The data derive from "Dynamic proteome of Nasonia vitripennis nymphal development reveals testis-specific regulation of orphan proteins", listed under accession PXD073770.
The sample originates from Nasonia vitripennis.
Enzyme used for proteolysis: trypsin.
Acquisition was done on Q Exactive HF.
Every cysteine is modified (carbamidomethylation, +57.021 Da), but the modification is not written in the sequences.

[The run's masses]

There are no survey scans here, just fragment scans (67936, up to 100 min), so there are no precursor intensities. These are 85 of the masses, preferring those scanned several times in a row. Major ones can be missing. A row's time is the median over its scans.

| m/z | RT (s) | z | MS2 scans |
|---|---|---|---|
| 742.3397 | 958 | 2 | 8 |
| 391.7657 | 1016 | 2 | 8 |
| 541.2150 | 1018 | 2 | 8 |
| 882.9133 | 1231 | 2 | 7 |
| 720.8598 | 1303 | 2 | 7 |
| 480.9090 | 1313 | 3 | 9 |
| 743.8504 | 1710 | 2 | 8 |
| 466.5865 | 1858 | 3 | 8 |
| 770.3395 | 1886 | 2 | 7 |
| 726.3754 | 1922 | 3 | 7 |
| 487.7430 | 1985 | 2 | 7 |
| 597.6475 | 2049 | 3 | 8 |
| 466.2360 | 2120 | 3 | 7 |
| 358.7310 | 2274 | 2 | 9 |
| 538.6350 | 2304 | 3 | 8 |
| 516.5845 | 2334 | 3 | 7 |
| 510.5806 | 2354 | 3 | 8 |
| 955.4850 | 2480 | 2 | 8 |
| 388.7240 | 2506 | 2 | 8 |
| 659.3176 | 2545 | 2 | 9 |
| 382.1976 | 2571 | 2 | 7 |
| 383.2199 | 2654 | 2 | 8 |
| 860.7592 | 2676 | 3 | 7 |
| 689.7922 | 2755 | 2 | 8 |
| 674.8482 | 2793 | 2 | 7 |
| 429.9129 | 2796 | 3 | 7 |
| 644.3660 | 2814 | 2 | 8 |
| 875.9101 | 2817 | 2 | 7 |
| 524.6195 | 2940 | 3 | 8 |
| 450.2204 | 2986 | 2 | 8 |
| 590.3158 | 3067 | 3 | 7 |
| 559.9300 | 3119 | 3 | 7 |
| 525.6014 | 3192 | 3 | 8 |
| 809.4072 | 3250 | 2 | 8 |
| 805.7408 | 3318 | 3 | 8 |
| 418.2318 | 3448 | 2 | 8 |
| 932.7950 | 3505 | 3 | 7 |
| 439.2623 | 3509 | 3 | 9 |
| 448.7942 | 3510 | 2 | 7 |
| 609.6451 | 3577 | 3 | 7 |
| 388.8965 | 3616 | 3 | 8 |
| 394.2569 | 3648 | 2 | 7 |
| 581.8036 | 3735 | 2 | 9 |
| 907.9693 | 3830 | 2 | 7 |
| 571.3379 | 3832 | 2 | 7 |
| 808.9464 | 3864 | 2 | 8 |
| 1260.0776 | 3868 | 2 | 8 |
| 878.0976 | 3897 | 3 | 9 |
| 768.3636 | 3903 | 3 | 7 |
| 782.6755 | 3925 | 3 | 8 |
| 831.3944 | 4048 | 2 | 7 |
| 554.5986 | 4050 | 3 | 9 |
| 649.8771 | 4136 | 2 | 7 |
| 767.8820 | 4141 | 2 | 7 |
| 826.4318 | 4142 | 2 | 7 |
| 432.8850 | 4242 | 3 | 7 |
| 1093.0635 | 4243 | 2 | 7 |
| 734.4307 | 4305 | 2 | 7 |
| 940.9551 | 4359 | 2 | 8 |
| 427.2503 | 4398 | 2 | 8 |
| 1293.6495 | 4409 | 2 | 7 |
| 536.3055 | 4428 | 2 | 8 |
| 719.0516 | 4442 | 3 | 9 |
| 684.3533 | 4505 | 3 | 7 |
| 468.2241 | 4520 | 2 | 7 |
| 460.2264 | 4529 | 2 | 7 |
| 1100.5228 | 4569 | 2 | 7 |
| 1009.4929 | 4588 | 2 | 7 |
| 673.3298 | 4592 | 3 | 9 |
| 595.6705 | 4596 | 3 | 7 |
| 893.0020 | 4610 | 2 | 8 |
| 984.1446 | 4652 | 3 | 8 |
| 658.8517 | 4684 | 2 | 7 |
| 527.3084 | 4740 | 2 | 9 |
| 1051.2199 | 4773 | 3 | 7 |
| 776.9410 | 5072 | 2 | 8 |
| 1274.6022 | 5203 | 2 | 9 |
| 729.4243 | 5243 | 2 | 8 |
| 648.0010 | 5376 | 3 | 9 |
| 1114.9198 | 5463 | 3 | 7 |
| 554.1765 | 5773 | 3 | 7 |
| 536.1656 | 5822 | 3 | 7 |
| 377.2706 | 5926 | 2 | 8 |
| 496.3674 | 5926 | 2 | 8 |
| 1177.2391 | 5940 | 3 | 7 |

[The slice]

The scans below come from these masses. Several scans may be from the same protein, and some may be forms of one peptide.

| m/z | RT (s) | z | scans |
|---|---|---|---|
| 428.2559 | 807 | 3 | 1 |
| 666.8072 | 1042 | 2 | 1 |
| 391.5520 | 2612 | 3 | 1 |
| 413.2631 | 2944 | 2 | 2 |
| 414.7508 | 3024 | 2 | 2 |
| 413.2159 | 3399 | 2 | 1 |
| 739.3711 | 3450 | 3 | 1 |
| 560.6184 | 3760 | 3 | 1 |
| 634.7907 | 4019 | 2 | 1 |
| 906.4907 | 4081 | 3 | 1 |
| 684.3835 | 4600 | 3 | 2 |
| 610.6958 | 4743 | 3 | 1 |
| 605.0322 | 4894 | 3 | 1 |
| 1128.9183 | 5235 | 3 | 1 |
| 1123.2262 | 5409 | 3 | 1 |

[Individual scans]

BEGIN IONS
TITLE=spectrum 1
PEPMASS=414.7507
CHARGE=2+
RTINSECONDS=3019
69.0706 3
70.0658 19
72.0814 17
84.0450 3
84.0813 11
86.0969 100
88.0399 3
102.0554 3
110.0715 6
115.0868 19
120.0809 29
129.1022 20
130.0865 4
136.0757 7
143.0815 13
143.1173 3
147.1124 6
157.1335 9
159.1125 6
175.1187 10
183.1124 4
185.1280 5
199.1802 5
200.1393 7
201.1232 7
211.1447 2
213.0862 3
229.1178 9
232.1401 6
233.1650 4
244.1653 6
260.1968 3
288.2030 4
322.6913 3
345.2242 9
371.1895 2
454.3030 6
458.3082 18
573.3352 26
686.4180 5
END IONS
Annotated peaks: 175.12 [y1 +R]; 232.14 [y2 +G]; 345.22 [y3 +I]; 458.31 [y4 +L]; 573.34 [y5 +D]; 686.42 [y6 +I]; 143.08 [b2 +AA]; 371.19 [b4 +ID]; 115.09 [a2]; 157.13 [internal-AI-CO]; 185.13 [internal-AI]; 201.12 [internal-ID-CO]; 229.12 [internal-ID]; 86.10 [imm. L/I]; 88.04 [imm. D]
Candidate: AAIDLIGR (secure, 99%)
From: WD repeat-containing protein 7 (A0A7M7QLB4)

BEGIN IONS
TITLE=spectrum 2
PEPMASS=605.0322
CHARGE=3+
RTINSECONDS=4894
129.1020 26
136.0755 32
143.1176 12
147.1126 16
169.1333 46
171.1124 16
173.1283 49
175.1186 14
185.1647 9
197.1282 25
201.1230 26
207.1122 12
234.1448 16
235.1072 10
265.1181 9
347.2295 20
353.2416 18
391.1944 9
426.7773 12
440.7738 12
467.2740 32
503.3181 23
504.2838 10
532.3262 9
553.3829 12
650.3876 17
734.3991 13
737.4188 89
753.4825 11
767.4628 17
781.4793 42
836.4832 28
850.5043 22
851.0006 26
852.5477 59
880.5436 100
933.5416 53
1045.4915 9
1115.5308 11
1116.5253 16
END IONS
Annotated peaks: 147.11 [y1 +K]; 234.14 [y2 +S]; 347.23 [y3 +L]; 503.32 [y5 +GV]; 650.39 [y6 +F]; 737.42 [y7 +S]; 836.48 [y8 +V]; 933.54 [y9 +P]; 467.27 [y9(2+)]; 850.50 [y16(2+)]; 171.11 [b2 +LG]; 553.38 [b5 +LLR]; 781.48 [b7 +PM]; 880.54 [b8 +V]; 440.77 [b8(2+)]; 129.10 [y1-H2O]; 143.12 [a2]; 753.48 [a7]; 852.55 [a8]; 169.13 [internal-VP-CO]; 173.13 [internal-LS-CO]; 197.13 [internal-VP]; 201.12 [internal-LS]; 207.11 [internal-SF-CO]; 235.11 [internal-SF]; 391.19 [internal-VSFG]; 851.00 [y16(2+) iso1]
Candidate: LGLLRPMVPVSFGVLSK (secure, 99%)
From: WD repeat-containing protein 7 (A0A7M7QLB4)

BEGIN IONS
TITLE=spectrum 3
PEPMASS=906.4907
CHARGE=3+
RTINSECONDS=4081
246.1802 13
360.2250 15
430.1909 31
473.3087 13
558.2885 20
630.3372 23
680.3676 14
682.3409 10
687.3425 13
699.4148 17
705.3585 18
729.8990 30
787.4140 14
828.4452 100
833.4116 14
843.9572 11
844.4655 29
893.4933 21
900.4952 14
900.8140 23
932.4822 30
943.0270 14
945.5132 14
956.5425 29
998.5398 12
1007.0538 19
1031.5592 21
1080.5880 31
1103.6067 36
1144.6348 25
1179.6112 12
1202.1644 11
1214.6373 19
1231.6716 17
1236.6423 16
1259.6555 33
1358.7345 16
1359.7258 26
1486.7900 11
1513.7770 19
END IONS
Annotated peaks: 246.18 [y2 +VK]; 360.23 [y3 +N]; 473.31 [y4 +I]; 828.45 [y7 +PEE]; 956.54 [y8 +K]; 1103.61 [y9 +F]; 1231.67 [y10 +Q]; 1359.73 [y11 +Q]; 680.37 [y11(2+)]; 729.90 [y12(2+) +V]; 787.41 [y13(2+) +D]; 843.96 [y14(2+) +L]; 893.49 [y15(2+) +V]; 943.03 [y16(2+) +V]; 1007.05 [y17(2+) +Q]; 1080.59 [y18(2+) +F]; 1202.16 [y20(2+) +DK]; 844.47 [y21(3+) +K]; 430.19 [b4]; 558.29 [b5 +K]; 705.36 [b6 +F]; 833.41 [b7 +Q]; 932.48 [b8 +V]; 1031.56 [b9 +V]; 1144.63 [b10 +L]; 1259.66 [b11 +D]; 630.34 [b11(2+)]; 1358.73 [b12 +V]; 1486.79 [b13 +Q]; 945.51 [b16(2+) +QFK]; 1179.61 [b20(2+)]; 1236.64 [b21(2+) +N]; 1214.64 [y10-NH3]; 998.54 [y17-NH3(2+)]; 687.34 [b6-H2O]; 900.50 [parent-H2O(3+)]; 900.81 [parent-NH3(3+)]; 682.34 [internal-PEEINV]
Candidate: ADKDKFQVVLDVQQFKPEEINVK (secure, 99%)
From: SHSP domain-containing protein (100118094, A0A7M7TCA2)

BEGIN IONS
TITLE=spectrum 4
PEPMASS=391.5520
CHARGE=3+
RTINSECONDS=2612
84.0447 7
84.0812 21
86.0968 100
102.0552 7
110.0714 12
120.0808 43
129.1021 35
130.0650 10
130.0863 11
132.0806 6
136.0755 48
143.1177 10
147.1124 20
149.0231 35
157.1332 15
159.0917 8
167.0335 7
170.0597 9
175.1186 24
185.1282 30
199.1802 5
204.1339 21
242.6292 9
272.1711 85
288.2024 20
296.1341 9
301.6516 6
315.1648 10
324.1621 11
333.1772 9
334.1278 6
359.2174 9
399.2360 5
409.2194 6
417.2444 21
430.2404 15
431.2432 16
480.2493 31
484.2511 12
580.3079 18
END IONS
Annotated peaks: 175.12 [y1 +R]; 288.20 [y2 +L]; 417.24 [y3 +E]; 580.31 [y4 +Y]; 296.13 [b3 +TGH]; 409.22 [b4 +I]; 399.24 [y3-H2O]; 84.04 [imm. E-H2O]; 86.10 [imm. L/I]; 102.06 [imm. E]; 110.07 [imm. H]; 136.08 [imm. Y]
Candidate: TGHIALYELR (secure, 99%)
From: WD repeat-containing protein 7 (A0A7M7QLB4)

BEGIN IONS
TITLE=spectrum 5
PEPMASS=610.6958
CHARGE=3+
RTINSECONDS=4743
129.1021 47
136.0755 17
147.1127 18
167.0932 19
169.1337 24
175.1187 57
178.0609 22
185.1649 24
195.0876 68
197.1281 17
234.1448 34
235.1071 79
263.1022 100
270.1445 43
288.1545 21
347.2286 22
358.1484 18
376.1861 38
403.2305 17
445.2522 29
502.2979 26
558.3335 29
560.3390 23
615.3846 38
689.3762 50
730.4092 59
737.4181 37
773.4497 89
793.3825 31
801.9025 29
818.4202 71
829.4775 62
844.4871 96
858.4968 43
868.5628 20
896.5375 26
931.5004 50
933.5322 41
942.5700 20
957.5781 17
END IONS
Annotated peaks: 147.11 [y1 +K]; 234.14 [y2 +S]; 347.23 [y3 +L]; 737.42 [y7]; 933.53 [y9 +PV]; 773.45 [y14(2+)]; 858.50 [y16(2+) +GL]; 896.54 [b8]; 129.10 [y1-H2O]
Candidate: LGLLRPM[Oxidation]VPVSFGVLSK at M+1 (probable, 90%)
From: WD repeat-containing protein 7 (A0A7M7QLB4)

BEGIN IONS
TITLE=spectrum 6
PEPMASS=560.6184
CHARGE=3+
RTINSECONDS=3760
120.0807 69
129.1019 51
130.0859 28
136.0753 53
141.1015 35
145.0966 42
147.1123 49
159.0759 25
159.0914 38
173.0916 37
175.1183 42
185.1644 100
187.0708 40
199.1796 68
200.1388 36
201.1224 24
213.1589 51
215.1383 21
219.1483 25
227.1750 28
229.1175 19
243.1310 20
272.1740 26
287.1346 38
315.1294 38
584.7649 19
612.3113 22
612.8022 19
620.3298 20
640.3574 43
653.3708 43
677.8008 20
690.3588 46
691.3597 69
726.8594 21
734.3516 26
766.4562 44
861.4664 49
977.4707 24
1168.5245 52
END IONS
Annotated peaks: 147.11 [y1 +K]; 1168.52 [y10]; 584.76 [y10(2+)]; 677.80 [y11(2+) +W]; 734.35 [y12(2+) +L]; 213.16 [b2 +VI]; 129.10 [y1-H2O]; 130.09 [y1-NH3]; 185.16 [a2]; 136.08 [imm. Y]; 159.09 [imm. W]
Candidate: VILWSDEGHGYLYK (probable, 90%)
From: WD repeat-containing protein 7 (A0A7M7QLB4)

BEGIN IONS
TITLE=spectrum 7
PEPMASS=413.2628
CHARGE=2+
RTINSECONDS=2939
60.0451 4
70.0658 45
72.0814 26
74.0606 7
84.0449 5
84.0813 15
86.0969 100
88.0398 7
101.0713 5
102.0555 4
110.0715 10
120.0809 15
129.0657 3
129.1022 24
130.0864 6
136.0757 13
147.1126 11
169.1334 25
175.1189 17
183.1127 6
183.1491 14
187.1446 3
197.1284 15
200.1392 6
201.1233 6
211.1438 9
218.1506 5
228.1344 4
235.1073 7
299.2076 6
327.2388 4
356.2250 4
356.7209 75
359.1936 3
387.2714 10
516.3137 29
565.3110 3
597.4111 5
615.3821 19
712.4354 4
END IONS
Annotated peaks: 175.12 [y1 +R]; 387.27 [y3 +LV]; 516.31 [y4 +E]; 615.38 [y5 +V]; 712.44 [y6 +P]; 356.72 [y6(2+)]; 211.14 [b2 +LP]; 183.15 [a2]; 169.13 [internal-PV-CO]; 197.13 [internal-PV]; 70.07 [imm. P]; 72.08 [imm. V]; 84.04 [imm. E-H2O]; 86.10 [imm. L/I]; 102.06 [imm. E]
Candidate: LPVELVR (secure, 99%)
From: WD repeat-containing protein 7 (A0A7M7QLB4)

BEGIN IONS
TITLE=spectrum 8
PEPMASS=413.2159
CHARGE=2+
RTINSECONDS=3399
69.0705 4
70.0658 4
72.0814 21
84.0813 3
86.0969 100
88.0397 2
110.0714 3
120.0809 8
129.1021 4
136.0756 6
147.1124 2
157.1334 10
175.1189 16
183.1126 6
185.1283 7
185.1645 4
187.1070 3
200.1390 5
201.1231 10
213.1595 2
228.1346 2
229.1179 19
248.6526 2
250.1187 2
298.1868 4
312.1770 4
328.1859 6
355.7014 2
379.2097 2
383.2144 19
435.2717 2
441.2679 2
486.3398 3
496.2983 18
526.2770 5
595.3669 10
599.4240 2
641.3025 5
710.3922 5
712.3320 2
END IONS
Annotated peaks: 175.12 [y1 +R]; 379.21 [y3 +FG]; 526.28 [y4 +F]; 641.30 [y5 +D]; 185.13 [b2 +IA]; 157.13 [a2]; 86.10 [imm. L/I]; 88.04 [imm. D]; 120.08 [imm. F]
Candidate: IADFFGR (secure, 99%)
From: WD repeat-containing protein 7 (A0A7M7QLB4)

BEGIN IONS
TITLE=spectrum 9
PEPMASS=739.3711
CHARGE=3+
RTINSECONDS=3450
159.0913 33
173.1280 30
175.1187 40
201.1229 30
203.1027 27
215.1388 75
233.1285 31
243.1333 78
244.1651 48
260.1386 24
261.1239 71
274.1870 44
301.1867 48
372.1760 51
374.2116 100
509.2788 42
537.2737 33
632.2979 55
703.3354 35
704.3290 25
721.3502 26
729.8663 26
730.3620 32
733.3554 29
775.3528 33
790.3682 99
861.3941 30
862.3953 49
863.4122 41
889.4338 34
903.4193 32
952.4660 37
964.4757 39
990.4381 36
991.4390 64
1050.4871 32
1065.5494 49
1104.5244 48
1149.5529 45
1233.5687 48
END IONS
Annotated peaks: 175.12 [y1 +R]; 274.19 [y2 +V]; 632.30 [y6]; 703.34 [y7 +A]; 790.37 [y8 +S]; 889.43 [y9 +V]; 1149.55 [y11 +PY]; 952.47 [b8]; 1065.55 [b9 +L]
Candidate: LNNIHTQMLPYVSAGGEDVR at M+2 (probable, 90%)
From: WD repeat-containing protein 7 (A0A7M7QLB4)

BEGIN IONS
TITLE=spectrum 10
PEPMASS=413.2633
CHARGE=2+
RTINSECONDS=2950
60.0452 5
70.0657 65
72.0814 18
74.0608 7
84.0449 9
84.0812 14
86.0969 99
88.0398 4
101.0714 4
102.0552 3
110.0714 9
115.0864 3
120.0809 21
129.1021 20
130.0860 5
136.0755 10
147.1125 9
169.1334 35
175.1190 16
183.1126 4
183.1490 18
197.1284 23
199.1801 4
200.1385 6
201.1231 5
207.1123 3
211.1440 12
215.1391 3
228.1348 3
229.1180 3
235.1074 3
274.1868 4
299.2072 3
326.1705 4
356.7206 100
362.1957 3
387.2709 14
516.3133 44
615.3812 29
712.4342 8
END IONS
The same precursor as scan 7 and at about the same time. Shared peaks include that scan's b2, y1, y3, y4, y5, y6 and y6(2+).
Annotated peaks: 175.12 [y1 +R]; 274.19 [y2 +V]; 387.27 [y3 +L]; 516.31 [y4 +E]; 615.38 [y5 +V]; 712.43 [y6 +P]; 356.72 [y6(2+)]; 211.14 [b2 +LP]; 183.15 [a2]; 169.13 [internal-PV-CO]; 197.13 [internal-PV]; 201.12 [internal-VE-CO]; 229.12 [internal-VE]; 326.17 [internal-PVE]; 70.07 [imm. P]; 72.08 [imm. V]; 84.04 [imm. E-H2O]; 86.10 [imm. L/I]; 102.06 [imm. E]
Candidate: LPVELVR (secure, 99%)
From: WD repeat-containing protein 7 (A0A7M7QLB4)

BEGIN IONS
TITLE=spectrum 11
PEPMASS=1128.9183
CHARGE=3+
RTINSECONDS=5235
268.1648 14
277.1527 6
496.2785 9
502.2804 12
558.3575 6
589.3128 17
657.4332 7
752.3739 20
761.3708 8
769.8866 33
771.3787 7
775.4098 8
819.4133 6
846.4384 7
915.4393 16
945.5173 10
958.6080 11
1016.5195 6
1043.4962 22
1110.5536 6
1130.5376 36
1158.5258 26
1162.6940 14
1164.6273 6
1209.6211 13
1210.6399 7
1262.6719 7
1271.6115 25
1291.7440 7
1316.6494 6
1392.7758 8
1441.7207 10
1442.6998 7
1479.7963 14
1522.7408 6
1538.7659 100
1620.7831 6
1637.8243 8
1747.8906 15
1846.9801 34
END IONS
Annotated peaks: 502.28 [y4]; 589.31 [y5 +S]; 752.37 [y6 +Y]; 915.44 [y7 +Y]; 1043.50 [y8 +Q]; 1158.53 [y9 +D]; 1271.61 [y10 +L]; 1441.72 [y12 +GI]; 1538.77 [y13 +P]; 769.89 [y13(2+)]; 1637.82 [y14 +V]; 819.41 [y14(2+)]; 1209.62 [b11]; 1747.89 [b16]; 1846.98 [b17 +V]; 761.37 [y13-NH3(2+)]; 268.16 [internal-AVP]; 496.28 [internal-PGILD]
Candidate: LLDQDFGIGLHPEQLAVPGILDQYYSPMVR (probable, 90%)
From: SHSP domain-containing protein (100118094, A0A7M7TCA2)

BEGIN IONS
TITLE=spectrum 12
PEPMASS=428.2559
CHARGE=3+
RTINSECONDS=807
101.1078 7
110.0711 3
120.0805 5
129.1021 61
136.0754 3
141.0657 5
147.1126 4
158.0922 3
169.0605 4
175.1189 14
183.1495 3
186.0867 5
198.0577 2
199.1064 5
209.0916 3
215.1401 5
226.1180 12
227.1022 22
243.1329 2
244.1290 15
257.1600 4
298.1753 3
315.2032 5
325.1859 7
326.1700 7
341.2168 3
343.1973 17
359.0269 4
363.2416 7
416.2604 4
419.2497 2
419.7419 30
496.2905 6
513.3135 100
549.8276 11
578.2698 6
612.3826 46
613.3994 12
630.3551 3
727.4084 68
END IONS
Annotated peaks: -
Candidate: unknown

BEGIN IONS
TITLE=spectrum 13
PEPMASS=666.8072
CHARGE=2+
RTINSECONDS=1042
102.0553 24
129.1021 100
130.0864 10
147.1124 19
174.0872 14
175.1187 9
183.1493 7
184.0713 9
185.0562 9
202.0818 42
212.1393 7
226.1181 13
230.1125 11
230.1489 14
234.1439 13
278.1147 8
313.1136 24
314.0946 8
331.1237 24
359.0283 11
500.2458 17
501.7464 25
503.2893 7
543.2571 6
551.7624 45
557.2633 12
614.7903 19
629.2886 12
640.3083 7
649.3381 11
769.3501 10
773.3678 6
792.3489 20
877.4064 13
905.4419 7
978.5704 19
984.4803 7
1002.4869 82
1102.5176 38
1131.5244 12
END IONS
Annotated peaks: 147.11 [y1 +K]; 234.14 [y2 +S]; 500.25 [y4 +HE]; 629.29 [y5 +E]; 792.35 [y6 +Y]; 905.44 [y7 +L]; 1002.49 [y8 +P]; 501.75 [y8(2+)]; 1131.52 [y9 +E]; 202.08 [b2 +NS]; 331.12 [b3 +E]; 129.10 [y1-H2O]; 130.09 [y1-NH3]; 984.48 [y8-H2O]; 557.26 [y9-H2O(2+)]; 184.07 [b2-H2O]; 185.06 [b2-NH3]; 313.11 [b3-H2O]; 314.09 [b3-NH3]; 174.09 [a2]; 543.26 [internal-LYEH]; 640.31 [internal-PLYEH]; 769.35 [internal-PLYEHE]; 102.06 [imm. E]
Candidate: NSEPLYEHESK (secure, 99%)
From: WD repeat-containing protein 7 (A0A7M7QLB4)

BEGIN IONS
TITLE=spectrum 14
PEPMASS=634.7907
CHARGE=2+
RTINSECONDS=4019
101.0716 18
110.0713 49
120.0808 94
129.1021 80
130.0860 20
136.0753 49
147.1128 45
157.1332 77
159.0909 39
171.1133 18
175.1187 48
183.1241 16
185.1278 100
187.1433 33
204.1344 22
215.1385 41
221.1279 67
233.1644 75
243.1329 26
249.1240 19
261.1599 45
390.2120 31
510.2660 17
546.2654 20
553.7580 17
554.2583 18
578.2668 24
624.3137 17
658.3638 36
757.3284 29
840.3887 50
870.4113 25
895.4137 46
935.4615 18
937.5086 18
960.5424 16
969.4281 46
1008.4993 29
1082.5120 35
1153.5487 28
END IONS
Annotated peaks: 175.12 [y1 +R]; 935.46 [y9]; 1082.51 [y10 +M[Oxidation]]; 120.08 [imm. F]; 159.09 [imm. W]
Candidate: WM[Oxidation]AGDFLAADR (uncertain, 45%) or ELSDEVDEFGK at M+1 (outside chance, 5%)
More than one peptide fits the precursor and some of the fragments.
From: WD repeat-containing protein 7 (A0A7M7QLB4), if the peptide is right
Probably co-isolated: IAIESESFWGK [z=2] - 147.11 [y1]; 185.13 [b2]; 204.13 [y2]; 390.21 [y3]; 624.31 [y5]; 840.39 [y7]; 969.43 [y8]; 1153.55 [y10]

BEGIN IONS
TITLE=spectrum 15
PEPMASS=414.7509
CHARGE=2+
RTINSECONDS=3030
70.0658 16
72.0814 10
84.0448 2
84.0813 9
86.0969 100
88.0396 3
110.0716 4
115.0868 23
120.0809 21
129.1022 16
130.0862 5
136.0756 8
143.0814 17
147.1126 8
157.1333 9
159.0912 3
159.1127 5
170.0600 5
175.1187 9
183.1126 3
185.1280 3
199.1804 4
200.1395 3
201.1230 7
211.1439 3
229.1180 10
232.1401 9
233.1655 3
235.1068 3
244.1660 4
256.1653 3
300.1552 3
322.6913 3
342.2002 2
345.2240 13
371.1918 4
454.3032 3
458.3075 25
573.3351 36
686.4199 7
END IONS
Same precursor as scan 1 and at about the same time. Shared peaks include scan 1's b2, b4, y1, y2, y3, y4, y5 and y6.
Annotated peaks: 175.12 [y1 +R]; 232.14 [y2 +G]; 345.22 [y3 +I]; 458.31 [y4 +L]; 573.34 [y5 +D]; 686.42 [y6 +I]; 143.08 [b2 +AA]; 256.17 [b3 +I]; 371.19 [b4 +D]; 115.09 [a2]; 157.13 [internal-AI-CO]; 185.13 [internal-AI]; 201.12 [internal-ID-CO]; 229.12 [internal-ID]; 300.16 [internal-AID]; 342.20 [internal-IDL]; 86.10 [imm. L/I]; 88.04 [imm. D]
Candidate: AAIDLIGR (secure, 99%)
From: WD repeat-containing protein 7 (A0A7M7QLB4)

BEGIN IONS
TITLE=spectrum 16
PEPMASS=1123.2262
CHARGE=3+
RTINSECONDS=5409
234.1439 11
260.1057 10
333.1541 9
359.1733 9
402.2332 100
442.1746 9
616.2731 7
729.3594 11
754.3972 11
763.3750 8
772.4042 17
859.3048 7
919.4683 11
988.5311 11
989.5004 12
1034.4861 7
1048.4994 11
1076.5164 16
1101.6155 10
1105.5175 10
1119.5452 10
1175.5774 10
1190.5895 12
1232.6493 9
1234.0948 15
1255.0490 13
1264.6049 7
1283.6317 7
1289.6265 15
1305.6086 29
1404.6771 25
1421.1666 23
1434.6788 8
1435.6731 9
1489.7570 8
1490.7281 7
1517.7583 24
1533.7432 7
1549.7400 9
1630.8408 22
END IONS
Annotated peaks: -
Candidate: unidentified

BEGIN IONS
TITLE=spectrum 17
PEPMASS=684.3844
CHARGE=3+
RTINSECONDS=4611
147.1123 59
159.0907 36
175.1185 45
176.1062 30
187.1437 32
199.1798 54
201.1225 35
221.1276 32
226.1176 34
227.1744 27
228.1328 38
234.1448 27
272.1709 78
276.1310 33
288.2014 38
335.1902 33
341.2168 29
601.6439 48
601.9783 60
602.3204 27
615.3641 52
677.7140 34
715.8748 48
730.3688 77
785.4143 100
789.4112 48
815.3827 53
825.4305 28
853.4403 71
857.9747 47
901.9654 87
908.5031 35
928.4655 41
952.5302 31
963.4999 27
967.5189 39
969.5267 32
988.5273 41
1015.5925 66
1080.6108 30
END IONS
Annotated peaks: -
Candidate: none found

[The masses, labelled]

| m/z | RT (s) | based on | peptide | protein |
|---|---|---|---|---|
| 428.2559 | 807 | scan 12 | unknown | - |
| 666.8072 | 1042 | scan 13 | NSEPLYEHESK | WD repeat-containing protein 7 (A0A7M7QLB4) |
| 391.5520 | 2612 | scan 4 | TGHIALYELR | WD repeat-containing protein 7 (A0A7M7QLB4) |
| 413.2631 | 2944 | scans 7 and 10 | LPVELVR | WD repeat-containing protein 7 (A0A7M7QLB4) |
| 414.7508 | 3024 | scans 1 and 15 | AAIDLIGR | WD repeat-containing protein 7 (A0A7M7QLB4) |
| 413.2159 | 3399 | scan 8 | IADFFGR | WD repeat-containing protein 7 (A0A7M7QLB4) |
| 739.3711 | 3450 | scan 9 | LNNIHTQMLPYVSAGGEDVR at M+2 | WD repeat-containing protein 7 (A0A7M7QLB4) |
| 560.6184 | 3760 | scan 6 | VILWSDEGHGYLYK | WD repeat-containing protein 7 (A0A7M7QLB4) |
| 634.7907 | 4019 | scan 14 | WM[Oxidation]AGDFLAADR (only a guess) | WD repeat-containing protein 7 (A0A7M7QLB4), if the peptide is right |
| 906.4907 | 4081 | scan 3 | ADKDKFQVVLDVQQFKPEEINVK | SHSP domain-containing protein (A0A7M7TCA2) |
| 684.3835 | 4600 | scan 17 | unknown | - |
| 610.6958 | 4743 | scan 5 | LGLLRPM[Oxidation]VPVSFGVLSK at M+1 | WD repeat-containing protein 7 (A0A7M7QLB4) |
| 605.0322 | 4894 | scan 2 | LGLLRPMVPVSFGVLSK | WD repeat-containing protein 7 (A0A7M7QLB4) |
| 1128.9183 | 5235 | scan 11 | LLDQDFGIGLHPEQLAVPGILDQYYSPMVR | SHSP domain-containing protein (A0A7M7TCA2) |
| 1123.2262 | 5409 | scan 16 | unknown | - |

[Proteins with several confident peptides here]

- Scans 1, 2, 4, 5, 6, 7, 8, 9, 10, 13 and 15: 8 peptides of WD repeat-containing protein 7 (A0A7M7QLB4). These scans cover residues 109-128, 205-215, 276-289, 775-781, 886-902, 932-938, 1232-1239 and 1407-1416 of its 1518 residues. Scan 14 may belong here too.
- Scans 3 and 11: 2 peptides of SHSP domain-containing protein (100118094, A0A7M7TCA2). These scans cover residues 21-50 and 80-102 of its 199 residues.